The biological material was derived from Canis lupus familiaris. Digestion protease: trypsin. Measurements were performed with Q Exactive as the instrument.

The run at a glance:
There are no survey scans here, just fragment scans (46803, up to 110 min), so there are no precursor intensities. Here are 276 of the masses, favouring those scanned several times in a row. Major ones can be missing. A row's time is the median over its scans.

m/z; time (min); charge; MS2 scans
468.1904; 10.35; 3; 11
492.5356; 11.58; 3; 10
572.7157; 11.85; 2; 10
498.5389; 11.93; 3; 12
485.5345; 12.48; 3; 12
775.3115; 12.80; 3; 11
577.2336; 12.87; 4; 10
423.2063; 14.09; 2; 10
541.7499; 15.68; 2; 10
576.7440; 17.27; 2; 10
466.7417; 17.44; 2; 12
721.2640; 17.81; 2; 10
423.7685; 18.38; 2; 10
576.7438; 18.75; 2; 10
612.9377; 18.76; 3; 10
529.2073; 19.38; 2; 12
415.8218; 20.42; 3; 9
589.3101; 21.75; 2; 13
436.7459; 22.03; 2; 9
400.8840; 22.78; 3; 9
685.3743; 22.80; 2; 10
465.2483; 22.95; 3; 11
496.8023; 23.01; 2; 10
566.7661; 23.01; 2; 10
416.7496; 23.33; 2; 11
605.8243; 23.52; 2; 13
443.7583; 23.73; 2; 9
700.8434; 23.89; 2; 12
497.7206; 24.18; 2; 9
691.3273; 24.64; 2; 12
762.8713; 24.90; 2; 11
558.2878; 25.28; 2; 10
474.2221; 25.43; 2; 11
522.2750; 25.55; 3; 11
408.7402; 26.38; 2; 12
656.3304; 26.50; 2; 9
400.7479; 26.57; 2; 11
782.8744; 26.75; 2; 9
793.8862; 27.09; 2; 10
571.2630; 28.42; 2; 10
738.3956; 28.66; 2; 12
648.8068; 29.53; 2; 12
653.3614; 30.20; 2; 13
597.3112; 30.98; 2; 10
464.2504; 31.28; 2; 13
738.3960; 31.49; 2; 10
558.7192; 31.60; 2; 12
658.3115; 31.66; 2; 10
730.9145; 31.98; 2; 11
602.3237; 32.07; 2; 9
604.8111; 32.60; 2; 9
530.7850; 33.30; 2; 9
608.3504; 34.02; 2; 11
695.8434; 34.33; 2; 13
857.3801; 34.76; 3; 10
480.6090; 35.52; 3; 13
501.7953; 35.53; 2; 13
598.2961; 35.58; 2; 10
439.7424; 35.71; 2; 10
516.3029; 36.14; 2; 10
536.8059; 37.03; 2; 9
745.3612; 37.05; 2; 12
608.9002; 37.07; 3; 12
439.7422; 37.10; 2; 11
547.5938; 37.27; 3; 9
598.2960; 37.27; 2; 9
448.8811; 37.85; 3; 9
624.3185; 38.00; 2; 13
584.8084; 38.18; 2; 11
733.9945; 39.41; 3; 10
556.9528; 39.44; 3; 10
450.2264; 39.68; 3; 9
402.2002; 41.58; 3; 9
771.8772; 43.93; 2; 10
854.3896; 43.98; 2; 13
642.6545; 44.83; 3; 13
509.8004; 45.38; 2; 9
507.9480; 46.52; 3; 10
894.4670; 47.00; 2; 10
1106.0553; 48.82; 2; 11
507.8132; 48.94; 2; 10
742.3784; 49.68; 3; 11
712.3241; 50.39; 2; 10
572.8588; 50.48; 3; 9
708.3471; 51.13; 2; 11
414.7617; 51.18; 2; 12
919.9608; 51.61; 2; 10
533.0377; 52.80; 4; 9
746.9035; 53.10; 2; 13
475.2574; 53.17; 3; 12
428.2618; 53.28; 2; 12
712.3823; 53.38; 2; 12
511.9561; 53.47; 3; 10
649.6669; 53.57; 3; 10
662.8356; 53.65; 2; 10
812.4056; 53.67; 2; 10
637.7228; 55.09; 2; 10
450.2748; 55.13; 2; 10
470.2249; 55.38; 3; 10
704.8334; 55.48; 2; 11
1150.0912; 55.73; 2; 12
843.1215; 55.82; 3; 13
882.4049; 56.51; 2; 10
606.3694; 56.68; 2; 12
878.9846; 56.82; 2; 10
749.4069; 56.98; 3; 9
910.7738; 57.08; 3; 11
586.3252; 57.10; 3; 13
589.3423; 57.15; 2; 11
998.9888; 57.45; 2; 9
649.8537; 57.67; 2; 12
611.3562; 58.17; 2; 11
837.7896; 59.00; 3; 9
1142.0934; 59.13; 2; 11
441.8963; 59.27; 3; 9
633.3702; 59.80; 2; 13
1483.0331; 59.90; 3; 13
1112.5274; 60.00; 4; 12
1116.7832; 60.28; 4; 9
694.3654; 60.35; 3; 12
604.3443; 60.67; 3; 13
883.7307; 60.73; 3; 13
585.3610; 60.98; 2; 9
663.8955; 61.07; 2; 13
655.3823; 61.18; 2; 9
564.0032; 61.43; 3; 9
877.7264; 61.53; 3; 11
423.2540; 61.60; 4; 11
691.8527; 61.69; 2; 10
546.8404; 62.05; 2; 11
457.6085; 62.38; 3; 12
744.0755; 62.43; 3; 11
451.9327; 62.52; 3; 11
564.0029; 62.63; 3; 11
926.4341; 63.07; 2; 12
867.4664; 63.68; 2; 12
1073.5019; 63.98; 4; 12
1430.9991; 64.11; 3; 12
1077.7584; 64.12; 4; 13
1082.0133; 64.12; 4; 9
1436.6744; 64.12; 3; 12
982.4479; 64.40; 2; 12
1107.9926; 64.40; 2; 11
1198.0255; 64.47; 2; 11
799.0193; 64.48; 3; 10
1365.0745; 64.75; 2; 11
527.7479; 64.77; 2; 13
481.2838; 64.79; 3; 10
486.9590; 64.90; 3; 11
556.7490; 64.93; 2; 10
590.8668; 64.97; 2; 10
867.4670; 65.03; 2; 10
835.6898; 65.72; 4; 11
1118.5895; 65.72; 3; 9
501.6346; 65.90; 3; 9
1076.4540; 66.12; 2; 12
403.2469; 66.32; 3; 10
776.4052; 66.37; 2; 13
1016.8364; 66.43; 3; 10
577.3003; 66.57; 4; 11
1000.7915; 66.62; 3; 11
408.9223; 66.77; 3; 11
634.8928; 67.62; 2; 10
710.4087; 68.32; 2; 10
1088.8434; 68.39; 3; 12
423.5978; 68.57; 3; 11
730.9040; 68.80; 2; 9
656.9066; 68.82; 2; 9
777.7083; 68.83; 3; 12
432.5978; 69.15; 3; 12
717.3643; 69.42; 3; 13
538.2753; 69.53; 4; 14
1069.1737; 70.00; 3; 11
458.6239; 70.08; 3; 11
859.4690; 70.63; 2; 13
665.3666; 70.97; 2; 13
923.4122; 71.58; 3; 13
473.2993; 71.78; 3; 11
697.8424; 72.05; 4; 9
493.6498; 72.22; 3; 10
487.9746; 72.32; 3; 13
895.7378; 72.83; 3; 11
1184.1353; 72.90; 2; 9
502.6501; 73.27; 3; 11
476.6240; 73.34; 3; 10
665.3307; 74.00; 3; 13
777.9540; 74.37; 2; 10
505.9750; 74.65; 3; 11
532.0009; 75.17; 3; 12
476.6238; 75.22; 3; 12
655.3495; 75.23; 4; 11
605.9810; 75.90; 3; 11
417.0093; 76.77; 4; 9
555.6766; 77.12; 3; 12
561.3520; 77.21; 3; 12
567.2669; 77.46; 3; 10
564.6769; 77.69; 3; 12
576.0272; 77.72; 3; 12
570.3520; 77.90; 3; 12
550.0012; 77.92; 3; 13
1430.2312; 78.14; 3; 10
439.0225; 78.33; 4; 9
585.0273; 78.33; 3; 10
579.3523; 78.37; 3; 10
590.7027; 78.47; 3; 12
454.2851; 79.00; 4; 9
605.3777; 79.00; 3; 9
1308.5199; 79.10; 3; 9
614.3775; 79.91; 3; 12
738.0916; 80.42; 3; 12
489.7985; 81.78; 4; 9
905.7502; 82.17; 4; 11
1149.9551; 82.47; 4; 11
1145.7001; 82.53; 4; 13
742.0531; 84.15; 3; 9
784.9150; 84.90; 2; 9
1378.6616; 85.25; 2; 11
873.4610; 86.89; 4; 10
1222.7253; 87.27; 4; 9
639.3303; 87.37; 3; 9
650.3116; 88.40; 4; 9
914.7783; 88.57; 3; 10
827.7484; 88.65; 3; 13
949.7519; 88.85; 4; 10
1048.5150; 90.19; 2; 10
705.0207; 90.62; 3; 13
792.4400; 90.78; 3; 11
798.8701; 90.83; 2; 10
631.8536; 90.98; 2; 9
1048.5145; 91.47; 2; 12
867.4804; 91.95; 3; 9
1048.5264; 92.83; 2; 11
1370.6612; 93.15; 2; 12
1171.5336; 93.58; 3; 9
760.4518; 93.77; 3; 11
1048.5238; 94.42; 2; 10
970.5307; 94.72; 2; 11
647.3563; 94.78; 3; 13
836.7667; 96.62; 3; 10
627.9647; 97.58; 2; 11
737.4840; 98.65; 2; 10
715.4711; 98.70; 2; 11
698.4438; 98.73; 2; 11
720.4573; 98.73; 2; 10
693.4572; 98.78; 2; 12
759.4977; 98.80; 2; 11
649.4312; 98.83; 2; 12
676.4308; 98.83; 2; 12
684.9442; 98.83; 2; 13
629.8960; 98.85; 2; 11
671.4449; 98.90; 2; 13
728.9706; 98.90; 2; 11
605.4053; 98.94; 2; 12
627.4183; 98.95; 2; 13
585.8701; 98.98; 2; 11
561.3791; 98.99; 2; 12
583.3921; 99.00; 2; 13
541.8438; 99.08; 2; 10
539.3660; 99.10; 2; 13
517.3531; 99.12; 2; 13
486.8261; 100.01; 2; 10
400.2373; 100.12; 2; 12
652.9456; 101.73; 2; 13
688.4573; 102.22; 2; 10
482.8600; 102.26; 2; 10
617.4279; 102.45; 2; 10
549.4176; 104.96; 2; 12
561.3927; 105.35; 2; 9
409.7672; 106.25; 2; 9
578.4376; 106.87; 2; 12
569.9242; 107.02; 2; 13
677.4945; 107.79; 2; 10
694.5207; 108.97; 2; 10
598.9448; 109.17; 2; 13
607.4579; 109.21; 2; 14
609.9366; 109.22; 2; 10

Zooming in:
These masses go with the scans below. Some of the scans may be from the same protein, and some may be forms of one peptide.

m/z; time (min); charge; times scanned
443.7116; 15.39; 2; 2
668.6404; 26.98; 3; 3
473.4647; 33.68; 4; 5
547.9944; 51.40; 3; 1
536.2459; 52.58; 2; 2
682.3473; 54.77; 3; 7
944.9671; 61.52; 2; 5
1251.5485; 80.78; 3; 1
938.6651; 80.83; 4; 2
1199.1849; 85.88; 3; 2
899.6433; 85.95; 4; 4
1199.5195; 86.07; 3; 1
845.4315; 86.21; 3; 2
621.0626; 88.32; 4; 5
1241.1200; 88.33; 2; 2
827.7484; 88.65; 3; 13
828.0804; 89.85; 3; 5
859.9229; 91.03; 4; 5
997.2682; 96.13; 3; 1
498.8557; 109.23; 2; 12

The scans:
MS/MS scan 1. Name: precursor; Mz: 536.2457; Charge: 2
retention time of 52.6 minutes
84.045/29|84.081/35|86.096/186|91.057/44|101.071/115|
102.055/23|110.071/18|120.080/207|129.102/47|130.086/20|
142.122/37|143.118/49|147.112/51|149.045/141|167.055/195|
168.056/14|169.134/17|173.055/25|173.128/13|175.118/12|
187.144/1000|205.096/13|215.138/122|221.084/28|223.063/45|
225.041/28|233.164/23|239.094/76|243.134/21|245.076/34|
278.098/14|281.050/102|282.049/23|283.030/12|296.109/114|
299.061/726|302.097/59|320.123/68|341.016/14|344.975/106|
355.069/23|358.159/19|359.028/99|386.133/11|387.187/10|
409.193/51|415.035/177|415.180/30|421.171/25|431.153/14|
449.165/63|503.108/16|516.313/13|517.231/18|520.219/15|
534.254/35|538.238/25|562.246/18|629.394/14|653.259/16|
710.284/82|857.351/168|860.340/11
Ranking:
1. TLFGDELC[+45.9877]K, 0.90
Peak labels: y1 at 147.112; y2 at 296.109; y3 at 409.193; y4 at 538.238; y5 at 653.259; y6 at 710.284; y7 at 857.351; b2 at 215.138; b5 at 534.254; y1-H2O at 129.102; y1-NH3 at 130.086; y2-H2O at 278.098; a2 at 187.144; int(GD) at 173.055; int(FG) at 205.096; int(EL) at 243.134; int(DE) at 245.076; int(GDE) at 302.097; int(FGD) at 320.123; int(DEL) at 358.159; int(GDEL) at 415.180; int(FGDE) at 449.165; imm(E-H2O) at 84.045; imm(K-NH3) at 84.081; imm(L/I) at 86.096; imm(E) at 102.055; imm(F) at 120.080

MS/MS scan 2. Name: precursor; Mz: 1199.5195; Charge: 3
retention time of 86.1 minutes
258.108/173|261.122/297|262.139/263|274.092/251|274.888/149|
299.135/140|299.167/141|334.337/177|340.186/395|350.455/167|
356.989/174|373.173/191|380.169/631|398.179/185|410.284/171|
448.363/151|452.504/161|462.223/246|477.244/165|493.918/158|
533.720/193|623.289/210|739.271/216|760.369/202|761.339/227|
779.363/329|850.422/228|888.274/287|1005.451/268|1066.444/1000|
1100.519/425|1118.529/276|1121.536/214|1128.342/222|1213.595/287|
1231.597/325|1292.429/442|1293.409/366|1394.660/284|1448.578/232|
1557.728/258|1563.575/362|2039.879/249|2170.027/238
Ranking:
1. HPYFYAPELLYYANKYN[+0.9840]GVFQEC[+45.9877]C[+45.9877]QAEDK, 0.55
2. HPYFYAPELLYYANKYNGVFQEC[+45.9877]C[+45.9877]QAEDK at M+1, 0.30
The extra dalton could be deamidation or an isotope peak.
Peak labels for the leading candidate: y2 at 262.139; y4 at 462.223; y6 at 739.271; y7 at 888.274; y10 at 1292.429; y13 at 1563.575; b3 at 398.179; b6 at 779.363; b8 at 1005.451; b9 at 1118.529; b10 at 1231.597; b11 at 1394.660; b12 at 1557.728; y3-H2O at 373.173; y9-NH3 at 1128.342; b3-H2O at 380.169; b6-H2O at 761.339; b9-H2O at 1100.519; b10-H2O at 1213.595; int(QE) at 258.108; int(PY) at 261.122; int(PEL) at 340.186; int(YANK) at 477.244

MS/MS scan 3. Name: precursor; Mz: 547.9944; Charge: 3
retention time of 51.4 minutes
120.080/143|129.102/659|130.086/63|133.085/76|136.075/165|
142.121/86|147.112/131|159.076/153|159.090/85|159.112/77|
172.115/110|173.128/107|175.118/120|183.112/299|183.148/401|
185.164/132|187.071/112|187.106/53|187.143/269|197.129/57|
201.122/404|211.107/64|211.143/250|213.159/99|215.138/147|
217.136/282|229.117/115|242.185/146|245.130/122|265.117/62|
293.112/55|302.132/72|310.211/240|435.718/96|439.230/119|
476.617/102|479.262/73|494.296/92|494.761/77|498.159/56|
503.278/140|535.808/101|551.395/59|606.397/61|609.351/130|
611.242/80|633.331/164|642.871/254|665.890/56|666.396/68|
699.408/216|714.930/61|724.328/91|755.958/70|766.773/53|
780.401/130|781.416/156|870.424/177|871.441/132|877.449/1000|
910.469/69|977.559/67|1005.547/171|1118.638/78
Ranking:
1. LTPLVLKPFGNSISR, 0.99
Peak labels: y1 at 175.118; y6 at 633.331; y7 at 780.401; y8 at 877.449; y8++ at 439.230; y9 at 1005.547; y9++ at 503.278; y10 at 1118.638; y11++ at 609.351; y12++ at 665.890; y13+++ at 476.617; b2 at 215.138; y9-NH3++ at 494.761; b2-H2O at 197.129; a2 at 187.143; int(PLV) at 310.211; int(PLVLK) at 551.395; imm(F) at 120.080; y12++ M+1 at 666.396

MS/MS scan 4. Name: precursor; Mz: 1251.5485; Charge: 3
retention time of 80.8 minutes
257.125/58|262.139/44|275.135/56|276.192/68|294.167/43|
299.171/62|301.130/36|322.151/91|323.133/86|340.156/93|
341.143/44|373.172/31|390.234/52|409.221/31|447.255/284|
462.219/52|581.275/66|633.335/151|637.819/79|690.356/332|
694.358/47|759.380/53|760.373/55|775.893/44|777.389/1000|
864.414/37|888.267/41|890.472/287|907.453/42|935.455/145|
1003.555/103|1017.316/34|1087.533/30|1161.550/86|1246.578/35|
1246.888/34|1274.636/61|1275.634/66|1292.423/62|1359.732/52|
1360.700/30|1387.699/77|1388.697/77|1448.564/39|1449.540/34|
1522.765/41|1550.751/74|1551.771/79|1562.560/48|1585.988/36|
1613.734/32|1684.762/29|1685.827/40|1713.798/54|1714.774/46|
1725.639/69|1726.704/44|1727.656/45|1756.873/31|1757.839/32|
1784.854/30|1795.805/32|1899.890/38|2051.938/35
Ranking:
1. RHPYFYAPELLYYAN[+0.9840]KYNGVFQEC[+45.9877]C[+45.9877]QAEDK, 0.85
Peak labels: y2 at 262.139; y4 at 462.219; y7 at 888.267; y8 at 1017.316; y10 at 1292.423; y13 at 1562.560; y14 at 1725.639; b2 at 294.167; b6 at 864.414; b7 at 935.455; b9 at 1161.550; b9++ at 581.275; b10 at 1274.636; b10++ at 637.819; b11 at 1387.699; b11++ at 694.358; b12 at 1550.751; b12++ at 775.893; b14 at 1784.854; b15 at 1899.890; y3-H2O at 373.172; b17-NH3++ at 1087.533; a7 at 907.453; a14 at 1756.873; b10 M+1 at 1275.634; b11 M+1 at 1388.697

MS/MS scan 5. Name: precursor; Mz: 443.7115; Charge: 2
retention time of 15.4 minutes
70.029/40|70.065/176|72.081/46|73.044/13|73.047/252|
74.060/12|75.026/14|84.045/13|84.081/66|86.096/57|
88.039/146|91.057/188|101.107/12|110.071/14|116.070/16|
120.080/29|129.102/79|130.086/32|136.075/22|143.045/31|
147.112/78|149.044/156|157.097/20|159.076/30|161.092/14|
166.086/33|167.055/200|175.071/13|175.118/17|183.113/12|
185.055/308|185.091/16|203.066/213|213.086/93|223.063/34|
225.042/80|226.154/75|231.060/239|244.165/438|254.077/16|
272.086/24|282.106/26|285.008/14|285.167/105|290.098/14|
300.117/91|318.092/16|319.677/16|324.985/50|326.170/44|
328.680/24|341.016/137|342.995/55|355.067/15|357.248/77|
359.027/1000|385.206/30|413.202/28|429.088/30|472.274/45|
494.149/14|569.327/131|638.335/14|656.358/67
Ranking:
1. DDSPDLPK, 0.99
Peak labels: y1 at 147.112; y2 at 244.165; y3 at 357.248; y4 at 472.274; y5 at 569.327; y5++ at 285.167; y6 at 656.358; y6++ at 328.680; b2 at 231.060; b3 at 318.092; y1-H2O at 129.102; y1-NH3 at 130.086; y2-H2O at 226.154; y6-H2O++ at 319.677; a1 at 88.039; a2 at 203.066; a3 at 290.098; int(DSP-H2O) at 282.106; int(DSP) at 300.117; int(PDL) at 326.170; int(SPDL) at 413.202; imm(P) at 70.065; imm(K-NH3) at 84.081; imm(L/I) at 86.096; imm(K) at 101.107

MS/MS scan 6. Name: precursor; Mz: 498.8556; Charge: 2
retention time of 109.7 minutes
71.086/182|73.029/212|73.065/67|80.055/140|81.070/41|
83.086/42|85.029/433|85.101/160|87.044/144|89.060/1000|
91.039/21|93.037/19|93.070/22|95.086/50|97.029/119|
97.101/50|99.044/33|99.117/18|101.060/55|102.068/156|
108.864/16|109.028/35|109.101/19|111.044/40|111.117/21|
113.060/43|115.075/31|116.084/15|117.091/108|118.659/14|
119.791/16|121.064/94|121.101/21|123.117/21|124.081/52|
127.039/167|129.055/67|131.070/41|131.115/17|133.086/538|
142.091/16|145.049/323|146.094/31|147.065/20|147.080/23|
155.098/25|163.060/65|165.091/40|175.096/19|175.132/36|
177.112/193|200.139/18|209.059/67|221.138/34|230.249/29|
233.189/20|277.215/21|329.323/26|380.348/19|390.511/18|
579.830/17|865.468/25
Ranking: none found

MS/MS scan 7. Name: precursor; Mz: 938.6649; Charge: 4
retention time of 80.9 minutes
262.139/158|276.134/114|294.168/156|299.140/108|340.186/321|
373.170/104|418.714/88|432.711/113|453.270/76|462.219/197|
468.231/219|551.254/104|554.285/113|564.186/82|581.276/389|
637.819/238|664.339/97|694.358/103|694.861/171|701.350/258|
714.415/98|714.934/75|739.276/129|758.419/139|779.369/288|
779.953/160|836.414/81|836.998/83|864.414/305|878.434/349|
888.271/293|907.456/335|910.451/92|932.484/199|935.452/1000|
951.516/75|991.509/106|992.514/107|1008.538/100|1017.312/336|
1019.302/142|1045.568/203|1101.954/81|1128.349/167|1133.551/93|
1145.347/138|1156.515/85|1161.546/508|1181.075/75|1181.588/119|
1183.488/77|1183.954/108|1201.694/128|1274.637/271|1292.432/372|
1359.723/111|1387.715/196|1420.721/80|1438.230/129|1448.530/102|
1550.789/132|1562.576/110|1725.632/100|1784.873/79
Relative to scan 4, the neutral mass is about 0.99 Da lighter. Shared peaks include that scan's b14, y2, y4, y7, y8, y10, y13 and y14.
Ranking:
1. RHPYFYAPELLYYANKYNGVFQEC[+45.9877]C[+45.9877]QAEDK, 0.90
Peak labels: y2 at 262.139; y4 at 462.219; y6 at 739.276; y7 at 888.271; y8 at 1017.312; y10 at 1292.432; y12 at 1448.530; y13 at 1562.576; y14 at 1725.632; b2 at 294.168; b4 at 554.285; b5 at 701.350; b6 at 864.414; b6++ at 432.711; b7 at 935.452; b7++ at 468.231; b9 at 1161.546; b9++ at 581.276; b10 at 1274.637; b10++ at 637.819; b11 at 1387.715; b11++ at 694.358; b12 at 1550.789; b14 at 1784.873; b19++ at 1181.075; y3-H2O at 373.170; y9-NH3 at 1128.349; y9-H2O++ at 564.186; a6 at 836.414; a7 at 907.456; a9 at 1133.551; a11 at 1359.723; int(FQ) at 276.134; int(PEL) at 340.186; int(PELL) at 453.270; b11++ M+1 at 694.861

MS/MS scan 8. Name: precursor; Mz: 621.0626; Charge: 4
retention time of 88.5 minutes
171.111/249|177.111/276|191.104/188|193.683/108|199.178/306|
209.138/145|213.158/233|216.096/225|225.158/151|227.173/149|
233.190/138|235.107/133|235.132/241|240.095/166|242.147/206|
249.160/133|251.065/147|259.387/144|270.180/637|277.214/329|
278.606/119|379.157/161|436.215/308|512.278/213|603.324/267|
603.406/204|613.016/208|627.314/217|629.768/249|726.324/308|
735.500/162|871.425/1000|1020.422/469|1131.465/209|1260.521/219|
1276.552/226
Ranking:
1. GLVLIAFSQYLQQC[+45.9877]PFDEHVK, 0.90
Peak labels: y4 at 512.278; y5 at 627.314; y7 at 871.425; y7++ at 436.215; y8 at 1020.422; y10 at 1276.552; b2 at 171.111; b3 at 270.180; y9-NH3 at 1131.465; y10-H2O++ at 629.768; int(LI-CO) at 199.178; int(LV) at 213.158; int(SQ) at 216.096; int(LI) at 227.173; int(FS) at 235.107; int(LQ) at 242.147; int(SQY) at 379.157

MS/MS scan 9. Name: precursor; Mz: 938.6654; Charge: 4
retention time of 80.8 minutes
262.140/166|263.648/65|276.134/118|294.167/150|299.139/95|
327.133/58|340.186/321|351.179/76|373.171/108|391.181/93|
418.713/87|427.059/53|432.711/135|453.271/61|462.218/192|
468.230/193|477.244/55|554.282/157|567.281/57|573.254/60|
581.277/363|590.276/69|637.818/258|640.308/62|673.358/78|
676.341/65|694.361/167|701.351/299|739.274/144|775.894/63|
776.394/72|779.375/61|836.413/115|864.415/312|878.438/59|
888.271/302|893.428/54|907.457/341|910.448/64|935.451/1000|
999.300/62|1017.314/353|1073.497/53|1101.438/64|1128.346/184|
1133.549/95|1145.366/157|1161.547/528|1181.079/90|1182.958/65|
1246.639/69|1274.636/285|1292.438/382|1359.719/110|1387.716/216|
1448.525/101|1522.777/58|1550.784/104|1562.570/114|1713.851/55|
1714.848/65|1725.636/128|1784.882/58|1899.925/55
Same precursor as scan 7 and at about the same time. Shared peaks include scan 7's y4, y6, y7, y8, y10, y12, y13 and y14.
Ranking:
1. RHPYFYAPELLYYANKYNGVFQEC[+45.9877]C[+45.9877]QAEDK, 0.90
Peak labels: y2 at 262.140; y3 at 391.181; y4 at 462.218; y5 at 590.276; y6 at 739.274; y7 at 888.271; y8 at 1017.314; y9 at 1145.366; y10 at 1292.438; y12 at 1448.525; y13 at 1562.570; y14 at 1725.636; y18++ at 1101.438; b2 at 294.167; b4 at 554.282; b5 at 701.351; b5++ at 351.179; b6 at 864.415; b6++ at 432.711; b7 at 935.451; b7++ at 468.230; b9 at 1161.547; b9++ at 581.277; b10 at 1274.636; b10++ at 637.818; b11 at 1387.716; b11++ at 694.361; b12 at 1550.784; b12++ at 775.894; b13 at 1713.851; b14 at 1784.882; b16+++ at 676.341; b19++ at 1181.079; y3-H2O at 373.171; y5-NH3 at 573.254; y8-H2O at 999.300; y9-NH3 at 1128.346; a5 at 673.358; a7 at 907.457; a9 at 1133.549; a10 at 1246.639; a11 at 1359.719; a12 at 1522.777; int(FQ) at 276.134; int(YY-CO) at 299.139; int(YY) at 327.133; int(PEL) at 340.186; int(C[+45.9877]C[+45.9877]Q) at 427.059; int(PELL) at 453.271; int(YANK) at 477.244; b12++ M+1 at 776.394; b13 M+1 at 1714.848

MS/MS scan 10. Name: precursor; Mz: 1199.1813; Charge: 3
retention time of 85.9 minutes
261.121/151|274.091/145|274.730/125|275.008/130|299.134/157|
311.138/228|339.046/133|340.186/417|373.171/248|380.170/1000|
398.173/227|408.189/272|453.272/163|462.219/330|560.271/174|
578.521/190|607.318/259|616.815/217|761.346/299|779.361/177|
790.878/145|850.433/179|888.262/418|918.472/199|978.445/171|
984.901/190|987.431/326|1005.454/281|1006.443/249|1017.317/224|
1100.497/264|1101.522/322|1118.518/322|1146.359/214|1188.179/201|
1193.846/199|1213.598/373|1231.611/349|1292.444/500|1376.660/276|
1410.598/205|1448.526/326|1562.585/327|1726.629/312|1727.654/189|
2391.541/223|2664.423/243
Against scan 7, this peptide measures about 156.11 Da lighter. The peaks in common include scan 7's y4, y7, y8, y10, y12 and y13. Shifted by that mass: that scan's b7 to 779.361 (b6 here), b9 to 1005.454 (b8 here), b10 to 1118.518 (b9 here), b11 to 1231.611 (b10 here).
Ranking:
1. HPYFYAPELLYYANKYNGVFQEC[+45.9877]C[+45.9877]QAEDK, 0.90
Peak labels: y4 at 462.219; y7 at 888.262; y8 at 1017.317; y10 at 1292.444; y12 at 1448.526; y13 at 1562.585; b6 at 779.361; b8 at 1005.454; b9 at 1118.518; b10 at 1231.611; y3-H2O at 373.171; b3-H2O at 380.170; b6-H2O at 761.346; b8-H2O at 987.431; b10-H2O at 1213.598; b10-H2O++ at 607.318; b11-H2O at 1376.660; int(YF) at 311.138; int(PEL) at 340.186; int(YYA) at 398.173; int(PYF) at 408.189; int(PELL) at 453.272

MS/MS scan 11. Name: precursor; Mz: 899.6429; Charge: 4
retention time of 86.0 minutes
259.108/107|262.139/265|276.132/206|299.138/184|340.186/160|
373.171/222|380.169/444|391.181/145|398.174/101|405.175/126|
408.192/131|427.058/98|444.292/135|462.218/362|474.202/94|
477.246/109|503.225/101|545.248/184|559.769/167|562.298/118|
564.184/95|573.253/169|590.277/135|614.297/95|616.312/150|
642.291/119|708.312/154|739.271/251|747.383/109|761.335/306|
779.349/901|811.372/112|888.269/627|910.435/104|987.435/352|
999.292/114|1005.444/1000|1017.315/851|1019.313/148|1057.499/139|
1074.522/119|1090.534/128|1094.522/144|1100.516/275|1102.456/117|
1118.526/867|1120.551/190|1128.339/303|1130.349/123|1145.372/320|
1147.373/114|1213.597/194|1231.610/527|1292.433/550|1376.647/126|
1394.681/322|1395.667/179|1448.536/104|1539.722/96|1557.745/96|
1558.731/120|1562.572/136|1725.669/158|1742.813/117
Same neutral mass as scan 10, at another charge and at about the same time. Recurring here: that scan's b9, b10, y4, y7, y8, y10, y12 and y13.
Ranking:
1. HPYFYAPELLYYANKYNGVFQEC[+45.9877]C[+45.9877]QAEDK, 0.90
Peak labels: y2 at 262.139; y3 at 391.181; y4 at 462.218; y5 at 590.277; y6 at 739.271; y7 at 888.269; y8 at 1017.315; y9 at 1145.372; y10 at 1292.433; y12 at 1448.536; y13 at 1562.572; b4 at 545.248; b5 at 708.312; b6 at 779.349; b8 at 1005.444; b8++ at 503.225; b9 at 1118.526; b9++ at 559.769; b10 at 1231.610; b10++ at 616.312; b11 at 1394.681; b12 at 1557.745; b14 at 1742.813; b17++ at 1074.522; y3-H2O at 373.171; y5-NH3 at 573.253; y8-H2O at 999.292; y9-NH3 at 1128.339; y9-H2O++ at 564.184; b3-H2O at 380.169; b6-H2O at 761.335; b8-H2O at 987.435; b9-H2O at 1100.516; b10-H2O at 1213.597; b11-H2O at 1376.647; b12-H2O at 1539.722; b18-NH3++ at 1094.522; a9 at 1090.534; int(FQ) at 276.132; int(PEL) at 340.186; int(FQE) at 405.175; int(PYF) at 408.192; int(C[+45.9877]C[+45.9877]Q) at 427.058; int(YFY) at 474.202; int(YANK) at 477.246; int(PYFYA) at 642.291

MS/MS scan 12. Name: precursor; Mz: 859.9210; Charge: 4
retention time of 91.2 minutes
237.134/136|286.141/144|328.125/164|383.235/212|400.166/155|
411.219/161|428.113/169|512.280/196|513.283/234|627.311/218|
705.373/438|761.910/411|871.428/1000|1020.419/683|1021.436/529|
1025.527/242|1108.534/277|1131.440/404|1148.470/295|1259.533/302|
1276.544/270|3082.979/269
Against scan 8, the neutral mass is about 955.43 Da heavier. The peaks in common include scan 8's y4, y5, y7, y8 and y10.
Ranking:
1. DLGEEHFKGLVLIAFSQYLQQC[+45.9877]PFDEHVK, 0.90
Peak labels: y3 at 383.235; y4 at 512.280; y5 at 627.311; y7 at 871.428; y8 at 1020.419; y9 at 1148.470; y10 at 1276.544; b3 at 286.141; b14++ at 761.910; y9-NH3 at 1131.440; y10-NH3 at 1259.533; b10-H2O at 1108.534; int(HV) at 237.134

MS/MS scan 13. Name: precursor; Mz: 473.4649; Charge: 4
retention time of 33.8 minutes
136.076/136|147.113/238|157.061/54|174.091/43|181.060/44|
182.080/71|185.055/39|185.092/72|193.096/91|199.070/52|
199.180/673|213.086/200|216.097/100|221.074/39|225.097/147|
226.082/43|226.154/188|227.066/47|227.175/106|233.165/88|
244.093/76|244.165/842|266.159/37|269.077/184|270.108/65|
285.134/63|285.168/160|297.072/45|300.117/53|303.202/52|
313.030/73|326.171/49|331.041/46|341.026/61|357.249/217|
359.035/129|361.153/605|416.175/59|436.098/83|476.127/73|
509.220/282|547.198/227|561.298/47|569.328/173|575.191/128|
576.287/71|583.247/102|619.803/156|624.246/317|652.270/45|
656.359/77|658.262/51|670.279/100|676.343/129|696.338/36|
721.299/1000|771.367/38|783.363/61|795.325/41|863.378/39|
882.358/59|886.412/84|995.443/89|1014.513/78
Relative to scan 5, the neutral mass is about 1004.42 Da heavier. Shared peaks include that scan's y1, y2, y3, y5, y5++ and y6.
Ranking:
1. NEC[+45.9877]FLSHKDDSPDLPK, 0.90
Peak labels: y1 at 147.113; y2 at 244.165; y3 at 357.249; y5 at 569.328; y5++ at 285.168; y6 at 656.359; y8 at 886.412; y9 at 1014.513; y10++ at 576.287; y11++ at 619.803; y12++ at 676.343; b2 at 244.093; y2-H2O at 226.154; b2-H2O at 226.082; b2-NH3 at 227.066; a2 at 216.097; int(DSP) at 300.117; int(PDL) at 326.171

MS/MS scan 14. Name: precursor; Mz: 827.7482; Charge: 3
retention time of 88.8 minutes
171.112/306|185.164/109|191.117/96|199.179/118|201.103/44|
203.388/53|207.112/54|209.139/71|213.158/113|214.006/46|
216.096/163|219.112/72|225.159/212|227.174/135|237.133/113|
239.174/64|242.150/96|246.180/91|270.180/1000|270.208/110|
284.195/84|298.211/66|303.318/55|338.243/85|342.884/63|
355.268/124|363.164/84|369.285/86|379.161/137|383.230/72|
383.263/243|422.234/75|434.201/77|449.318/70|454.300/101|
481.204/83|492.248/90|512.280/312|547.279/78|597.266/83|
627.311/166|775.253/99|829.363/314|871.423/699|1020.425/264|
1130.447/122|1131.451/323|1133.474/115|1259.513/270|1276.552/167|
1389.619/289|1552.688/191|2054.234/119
Same neutral mass as scan 8, at another charge and at about the same time. Shared peaks include scan 8's b2, b3, y4, y5, y7, y8 and y10.
Ranking:
1. GLVLIAFSQYLQQC[+45.9877]PFDEHVK, 0.90
Peak labels: y2 at 246.180; y4 at 512.280; y5 at 627.311; y7 at 871.423; y8 at 1020.425; y10 at 1276.552; y11 at 1389.619; y12 at 1552.688; b2 at 171.112; b3 at 270.180; b4 at 383.263; y9-NH3 at 1131.451; y10-NH3 at 1259.513; a4 at 355.268; int(LV-CO) at 185.164; int(AF-CO) at 191.117; int(LI-CO) at 199.179; int(HV-CO) at 209.139; int(LV) at 213.158; int(SQ) at 216.096; int(AF) at 219.112; int(LI) at 227.174; int(HV) at 237.133; int(LQ) at 242.150; int(LIA) at 298.211; int(FSQ) at 363.164; int(SQY) at 379.161; int(AFSQ) at 434.201; int(DEHV) at 481.204

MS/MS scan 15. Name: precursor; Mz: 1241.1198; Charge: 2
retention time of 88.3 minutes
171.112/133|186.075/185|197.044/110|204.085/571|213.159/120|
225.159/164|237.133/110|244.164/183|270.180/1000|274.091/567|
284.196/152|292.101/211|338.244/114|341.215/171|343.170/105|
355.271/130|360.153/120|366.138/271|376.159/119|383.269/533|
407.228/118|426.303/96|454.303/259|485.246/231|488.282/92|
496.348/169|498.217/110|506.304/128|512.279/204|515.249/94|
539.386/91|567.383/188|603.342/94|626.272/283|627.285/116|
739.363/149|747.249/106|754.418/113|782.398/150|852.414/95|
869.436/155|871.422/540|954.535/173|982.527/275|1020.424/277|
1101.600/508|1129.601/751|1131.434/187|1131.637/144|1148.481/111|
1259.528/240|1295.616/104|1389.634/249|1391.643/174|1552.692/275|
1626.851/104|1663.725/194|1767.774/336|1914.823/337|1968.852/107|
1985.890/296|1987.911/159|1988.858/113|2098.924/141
The same neutral mass as scan 14, at another charge. Shared peaks include scan 14's b2, b3, b4, y4, y7, y8, y11 and y12.
Ranking:
1. GLVLIAFSQYLQQC[+45.9877]PFDEHVK, 0.90
Peak labels: y4 at 512.279; y7 at 871.422; y8 at 1020.424; y9 at 1148.481; y11 at 1389.634; y12 at 1552.692; y14 at 1767.774; y15 at 1914.823; y16 at 1985.890; b2 at 171.112; b3 at 270.180; b4 at 383.269; b5 at 496.348; b6 at 567.383; y13-NH3 at 1663.725; y16-NH3 at 1968.852; a4 at 355.271; a6 at 539.386; int(PFD) at 360.153

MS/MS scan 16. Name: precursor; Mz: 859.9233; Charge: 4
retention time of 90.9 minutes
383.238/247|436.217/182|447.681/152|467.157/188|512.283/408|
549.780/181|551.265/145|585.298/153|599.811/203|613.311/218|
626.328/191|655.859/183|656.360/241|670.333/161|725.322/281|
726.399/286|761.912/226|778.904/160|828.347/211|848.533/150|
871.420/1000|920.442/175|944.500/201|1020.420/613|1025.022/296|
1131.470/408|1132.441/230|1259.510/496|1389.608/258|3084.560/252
Same precursor as scan 12 and at about the same time. Shared peaks include scan 12's b14++, y3, y4, y7 and y8.
Ranking:
1. DLGEEHFKGLVLIAFSQYLQQC[+45.9877]PFDEHVK, 0.90
Peak labels: y3 at 383.238; y4 at 512.283; y7 at 871.420; y7++ at 436.217; y8 at 1020.420; y11 at 1389.608; b7 at 828.347; b11++ at 613.311; b13++ at 726.399; b14++ at 761.912; y10-NH3 at 1259.510; int(PFDEHV) at 725.322

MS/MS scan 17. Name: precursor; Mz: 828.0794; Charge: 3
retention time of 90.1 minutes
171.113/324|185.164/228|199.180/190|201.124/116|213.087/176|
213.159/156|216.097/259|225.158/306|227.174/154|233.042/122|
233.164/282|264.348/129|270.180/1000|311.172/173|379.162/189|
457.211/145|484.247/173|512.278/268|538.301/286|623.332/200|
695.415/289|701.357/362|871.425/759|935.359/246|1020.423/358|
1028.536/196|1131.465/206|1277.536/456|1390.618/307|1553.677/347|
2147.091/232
Against scan 15, this peptide measures about 0.99 Da heavier. Shared peaks include that scan's b2, b3, y4, y7 and y8. Moved by the same mass: that scan's y11 to 1390.618, y12 to 1553.677.
Ranking:
1. GLVLIAFSQYLQ[+0.9840]QC[+45.9877]PFDEHVK, 0.70
2. GLVLIAFSQYLQQ[+0.9840]C[+45.9877]PFDEHVK, 0.20
Localization is not certain.
Peak labels for the leading candidate: y4 at 512.278; y7 at 871.425; y8 at 1020.423; y10 at 1277.536; y11 at 1390.618; y12 at 1553.677; b2 at 171.113; b3 at 270.180; y9-NH3 at 1131.465; int(LV-CO) at 185.164; int(LI-CO) at 199.180; int(LV) at 213.159; int(SQ) at 216.097; int(LI) at 227.174; int(SQY) at 379.162

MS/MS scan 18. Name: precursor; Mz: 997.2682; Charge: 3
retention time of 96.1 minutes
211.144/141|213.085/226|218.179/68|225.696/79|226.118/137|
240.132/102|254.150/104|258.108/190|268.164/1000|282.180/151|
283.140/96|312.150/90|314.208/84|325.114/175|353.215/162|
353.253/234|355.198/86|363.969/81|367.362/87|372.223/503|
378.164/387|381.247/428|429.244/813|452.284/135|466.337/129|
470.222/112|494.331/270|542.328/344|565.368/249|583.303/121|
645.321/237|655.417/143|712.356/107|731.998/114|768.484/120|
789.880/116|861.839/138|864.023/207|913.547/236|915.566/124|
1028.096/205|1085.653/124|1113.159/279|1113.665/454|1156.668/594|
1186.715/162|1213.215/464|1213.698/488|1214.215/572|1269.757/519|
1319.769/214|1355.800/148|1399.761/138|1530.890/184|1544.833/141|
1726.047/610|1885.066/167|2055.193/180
Ranking:
1. LAPAVLLSGLTEVPVPTRFLFLLLGPAGK, 0.98
Peak labels: y4 at 372.223; y5 at 429.244; y6 at 542.328; y7 at 655.417; y8 at 768.484; y9 at 915.566; y16 at 1726.047; y19 at 2055.193; y19++ at 1028.096; y21++ at 1113.159; y22++ at 1156.668; y23++ at 1213.215; y24++ at 1269.757; b3 at 282.180; b4 at 353.215; b5 at 452.284; b6 at 565.368; y4-NH3 at 355.198; int(GPA) at 226.118; int(APA) at 240.132; int(PAV) at 268.164; int(GPAG) at 283.140; int(LLS) at 314.208; int(PAVL) at 381.247; int(PAVLL) at 494.331; y21++ M+1 at 1113.665

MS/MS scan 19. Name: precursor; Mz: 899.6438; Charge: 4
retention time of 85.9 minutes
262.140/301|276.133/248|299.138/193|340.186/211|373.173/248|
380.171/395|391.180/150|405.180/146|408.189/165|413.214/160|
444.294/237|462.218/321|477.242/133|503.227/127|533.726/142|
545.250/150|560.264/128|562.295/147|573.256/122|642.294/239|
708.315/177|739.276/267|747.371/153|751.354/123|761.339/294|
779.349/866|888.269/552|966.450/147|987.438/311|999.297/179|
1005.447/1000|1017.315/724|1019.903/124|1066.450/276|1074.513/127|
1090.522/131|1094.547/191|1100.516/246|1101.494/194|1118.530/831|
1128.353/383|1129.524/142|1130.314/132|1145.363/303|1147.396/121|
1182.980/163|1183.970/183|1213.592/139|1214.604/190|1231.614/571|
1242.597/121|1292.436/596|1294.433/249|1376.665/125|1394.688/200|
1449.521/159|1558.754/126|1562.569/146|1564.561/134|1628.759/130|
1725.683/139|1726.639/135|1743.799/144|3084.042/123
The same precursor as scan 11 and at about the same time. Recurring here: scan 11's y3, y4, y6, y7, y8, y9, y10 and y13.
Ranking:
1. HPYFYAPELLYYANKYNGVFQEC[+45.9877]C[+45.9877]QAEDK, 0.90
Peak labels: y2 at 262.140; y3 at 391.180; y4 at 462.218; y6 at 739.276; y7 at 888.269; y8 at 1017.315; y9 at 1145.363; y10 at 1292.436; y13 at 1562.569; y17++ at 1019.903; y19++ at 1182.980; b4 at 545.250; b5 at 708.315; b6 at 779.349; b8 at 1005.447; b8++ at 503.227; b9 at 1118.530; b10 at 1231.614; b11 at 1394.688; b13 at 1628.759; b17++ at 1074.513; y3-H2O at 373.173; y5-NH3 at 573.256; y8-H2O at 999.297; y9-NH3 at 1128.353; b3-H2O at 380.171; b6-H2O at 761.339; b8-H2O at 987.438; b9-H2O at 1100.516; b10-H2O at 1213.592; b11-H2O at 1376.665; a6 at 751.354; int(FQ) at 276.133; int(PEL) at 340.186; int(PYF) at 408.189; int(YANK) at 477.242; int(PYFYA) at 642.294; b10-H2O M+1 at 1214.604

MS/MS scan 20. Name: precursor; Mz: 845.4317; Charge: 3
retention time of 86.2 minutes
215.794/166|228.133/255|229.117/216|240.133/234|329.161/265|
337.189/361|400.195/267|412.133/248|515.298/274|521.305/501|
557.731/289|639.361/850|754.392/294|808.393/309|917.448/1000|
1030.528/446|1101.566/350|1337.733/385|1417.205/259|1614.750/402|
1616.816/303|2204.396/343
Ranking:
1. AAWAPPAALAPASSGNAIYDFFIGR, 0.90
Peak labels: y5 at 639.361; y6 at 754.392; y7 at 917.448; y8 at 1030.528; y9 at 1101.566; b3 at 329.161; b4 at 400.195; int(PAA) at 240.133; int(APPA) at 337.189; int(PPAALA) at 521.305

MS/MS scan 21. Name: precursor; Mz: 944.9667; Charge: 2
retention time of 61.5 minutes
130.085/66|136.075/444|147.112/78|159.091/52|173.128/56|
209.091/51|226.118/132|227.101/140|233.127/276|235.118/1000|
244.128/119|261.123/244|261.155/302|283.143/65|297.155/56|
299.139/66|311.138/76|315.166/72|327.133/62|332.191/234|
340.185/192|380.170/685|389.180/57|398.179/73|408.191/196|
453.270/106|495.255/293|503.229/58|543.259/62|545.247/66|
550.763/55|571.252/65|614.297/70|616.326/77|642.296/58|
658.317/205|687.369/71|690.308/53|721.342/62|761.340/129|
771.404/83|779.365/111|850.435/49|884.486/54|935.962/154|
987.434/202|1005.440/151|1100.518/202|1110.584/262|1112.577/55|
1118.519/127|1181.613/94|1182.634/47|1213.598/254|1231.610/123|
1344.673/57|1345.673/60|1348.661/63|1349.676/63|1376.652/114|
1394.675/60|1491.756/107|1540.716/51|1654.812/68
Relative to scan 10, the neutral mass is about 1706.60 Da lighter. The peaks in common include that scan's b6, b8, b9 and b10.
Ranking:
1. HPYFYAPELLYYANK, 0.99
Peak labels: y1 at 147.112; y2 at 261.155; y3 at 332.191; y4 at 495.255; y5 at 658.317; y6 at 771.404; y7 at 884.486; y9 at 1110.584; y10 at 1181.613; y11 at 1344.673; y12 at 1491.756; y13 at 1654.812; b2 at 235.118; b3 at 398.179; b4 at 545.247; b6 at 779.365; b8 at 1005.440; b8++ at 503.229; b9 at 1118.519; b10 at 1231.610; b11 at 1394.675; y1-NH3 at 130.085; y2-NH3 at 244.128; y3-NH3 at 315.166; b3-H2O at 380.170; b5-H2O at 690.308; b6-H2O at 761.340; b8-H2O at 987.434; b9-H2O at 1100.518; b9-H2O++ at 550.763; b10-H2O at 1213.598; b11-H2O at 1376.652; prec-H2O++ at 935.962; int(PE-H2O) at 209.091; int(PE) at 227.101; int(PY-CO) at 233.127; int(PY) at 261.123; int(YF-CO) at 283.143; int(YY-CO) at 299.139; int(YF) at 311.138; int(YY) at 327.133; int(PEL) at 340.185; int(PYF) at 408.191; int(PELL) at 453.270; int(PYFY) at 571.252; imm(Y) at 136.075; y11 M+1 at 1345.673

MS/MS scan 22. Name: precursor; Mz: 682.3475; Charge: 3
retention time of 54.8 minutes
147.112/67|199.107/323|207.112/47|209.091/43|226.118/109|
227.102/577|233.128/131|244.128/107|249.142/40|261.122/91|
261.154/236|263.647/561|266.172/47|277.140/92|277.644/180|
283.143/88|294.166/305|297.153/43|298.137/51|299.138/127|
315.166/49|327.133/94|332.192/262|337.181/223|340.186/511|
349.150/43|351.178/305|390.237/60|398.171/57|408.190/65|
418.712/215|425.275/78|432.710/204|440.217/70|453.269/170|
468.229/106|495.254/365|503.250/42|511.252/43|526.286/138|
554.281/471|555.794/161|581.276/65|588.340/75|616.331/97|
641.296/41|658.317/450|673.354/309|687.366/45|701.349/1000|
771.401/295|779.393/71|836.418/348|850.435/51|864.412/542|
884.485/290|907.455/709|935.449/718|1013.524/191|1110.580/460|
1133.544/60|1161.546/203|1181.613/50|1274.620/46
Against scan 21, the neutral mass is about 156.10 Da heavier. Recurring here: that scan's y2, y3, y4, y5, y6, y7, y9 and y10. Moved by the same mass, divided by the ion's charge: that scan's b3 to 554.281 (b4 here), b4 to 701.349 (b5 here), b6 to 935.449 (b7 here), b8 to 1161.546 (b9 here), b8++ to 581.276 (b9++ here).
Ranking:
1. RHPYFYAPELLYYANK, 0.99
Peak labels: y1 at 147.112; y2 at 261.154; y3 at 332.192; y4 at 495.254; y5 at 658.317; y6 at 771.401; y7 at 884.485; y8 at 1013.524; y9 at 1110.580; y9++ at 555.794; y10 at 1181.613; b2 at 294.166; b4 at 554.281; b4++ at 277.644; b5 at 701.349; b5++ at 351.178; b6 at 864.412; b6++ at 432.710; b7 at 935.449; b7++ at 468.229; b9 at 1161.546; b9++ at 581.276; b10 at 1274.620; y2-NH3 at 244.128; y3-NH3 at 315.166; y5-NH3 at 641.296; b2-NH3 at 277.140; a2 at 266.172; a4 at 526.286; a5 at 673.354; a6 at 836.418; a7 at 907.455; a9 at 1133.544; int(PE-CO) at 199.107; int(PE-H2O) at 209.091; int(PE) at 227.102; int(PY-CO) at 233.128; int(PY) at 261.122; int(APE) at 298.137; int(YY-CO) at 299.138; int(YY) at 327.133; int(PEL) at 340.186; int(YAN) at 349.150; int(LLY) at 390.237; int(YYA) at 398.171; int(PYF) at 408.190; int(LYY) at 440.217; int(PELL) at 453.269; int(LYYA) at 511.252; int(PELLY) at 616.331; int(PELLYY) at 779.393

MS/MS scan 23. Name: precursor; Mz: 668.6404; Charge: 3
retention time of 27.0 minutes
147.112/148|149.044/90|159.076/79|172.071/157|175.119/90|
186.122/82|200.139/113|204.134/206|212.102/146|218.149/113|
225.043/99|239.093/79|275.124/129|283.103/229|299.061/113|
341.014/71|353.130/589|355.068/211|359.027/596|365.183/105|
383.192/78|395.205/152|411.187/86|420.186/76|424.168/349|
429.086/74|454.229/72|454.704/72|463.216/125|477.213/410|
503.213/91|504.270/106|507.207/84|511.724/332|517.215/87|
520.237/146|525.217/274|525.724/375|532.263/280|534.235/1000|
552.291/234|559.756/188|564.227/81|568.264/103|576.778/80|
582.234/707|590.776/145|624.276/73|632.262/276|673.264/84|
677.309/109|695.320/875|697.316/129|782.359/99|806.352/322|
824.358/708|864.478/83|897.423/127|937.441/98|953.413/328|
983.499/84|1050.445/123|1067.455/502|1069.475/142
Ranking:
1. TGVHHYSGNNIELGTAC[+45.9877]GK, 0.90
Peak labels: y1 at 147.112; y2 at 204.134; y3 at 353.130; y4 at 424.168; y5 at 525.217; y6 at 582.234; y8 at 824.358; y9 at 937.441; b2 at 159.076; b4 at 395.205; b5 at 532.263; b6 at 695.320; b7 at 782.359; b8++ at 420.186; b9 at 953.413; b9++ at 477.213; b10 at 1067.455; b10++ at 534.235; b11++ at 590.776; y2-H2O at 186.122; y5-H2O at 507.207; y6-H2O at 564.227; y8-H2O at 806.352; b6-H2O at 677.309; b8-H2O++ at 411.187; b10-NH3 at 1050.445; b10-NH3++ at 525.724; a5 at 504.270; int(GN) at 172.071; int(HH) at 275.124

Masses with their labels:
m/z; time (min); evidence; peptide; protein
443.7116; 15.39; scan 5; DDSPDLPK; ALB of Bos taurus, a contaminant
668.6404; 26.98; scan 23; TGVHHYSGNNIELGTAC[+45.9877]GK; RPL30
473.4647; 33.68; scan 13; NEC[+45.9877]FLSHKDDSPDLPK; ALB of Bos taurus, a contaminant
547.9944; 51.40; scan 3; LTPLVLKPFGNSISR; LBR
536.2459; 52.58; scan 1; TLFGDELC[+45.9877]K; ALB of Bos taurus, a contaminant
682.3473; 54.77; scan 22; RHPYFYAPELLYYANK; ALB of Bos taurus, a contaminant
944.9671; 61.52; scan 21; HPYFYAPELLYYANK; ALB of Bos taurus, a contaminant
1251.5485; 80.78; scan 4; RHPYFYAPELLYYAN[+0.9840]KYNGVFQEC[+45.9877]C[+45.9877]QAEDK; ALB of Bos taurus, a contaminant
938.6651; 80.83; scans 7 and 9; RHPYFYAPELLYYANKYNGVFQEC[+45.9877]C[+45.9877]QAEDK; ALB of Bos taurus, a contaminant
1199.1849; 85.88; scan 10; HPYFYAPELLYYANKYNGVFQEC[+45.9877]C[+45.9877]QAEDK; ALB of Bos taurus, a contaminant
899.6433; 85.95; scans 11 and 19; HPYFYAPELLYYANKYNGVFQEC[+45.9877]C[+45.9877]QAEDK; ALB of Bos taurus, a contaminant
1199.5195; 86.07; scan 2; HPYFYAPELLYYANKYN[+0.9840]GVFQEC[+45.9877]C[+45.9877]QAEDK (uncertain); ALB of Bos taurus, a contaminant
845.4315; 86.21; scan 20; AAWAPPAALAPASSGNAIYDFFIGR; LBR
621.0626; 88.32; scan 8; GLVLIAFSQYLQQC[+45.9877]PFDEHVK; ALB of Bos taurus, a contaminant
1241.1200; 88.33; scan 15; GLVLIAFSQYLQQC[+45.9877]PFDEHVK; ALB of Bos taurus, a contaminant
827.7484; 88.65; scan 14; GLVLIAFSQYLQQC[+45.9877]PFDEHVK; ALB of Bos taurus, a contaminant
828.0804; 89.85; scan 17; GLVLIAFSQYLQ[+0.9840]QC[+45.9877]PFDEHVK (site uncertain); ALB of Bos taurus, a contaminant
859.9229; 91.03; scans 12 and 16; DLGEEHFKGLVLIAFSQYLQQC[+45.9877]PFDEHVK; ALB of Bos taurus, a contaminant
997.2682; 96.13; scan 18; LAPAVLLSGLTEVPVPTRFLFLLLGPAGK; Anion exchange protein (A0A8C0P2W5)
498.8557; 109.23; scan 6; unlabelled; -

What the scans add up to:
- Scans 1, 2, 4, 5, 7, 8, 9, 10, 11, 12, 13, 14, 15, 16, 17, 19, 21 and 22: 9 peptides of Albumin (ALB, P02769, Bos taurus), a common contaminant. These scans cover residues 37-65, 92-100, 123-138 and 168-197 of its 607 residues.
- Scans 3 and 20: 2 peptides of Delta(14)-sterol reductase LBR (LBR, A0A8C0SLC1). These scans cover residues 118-132 and 351-375 of its 618 residues.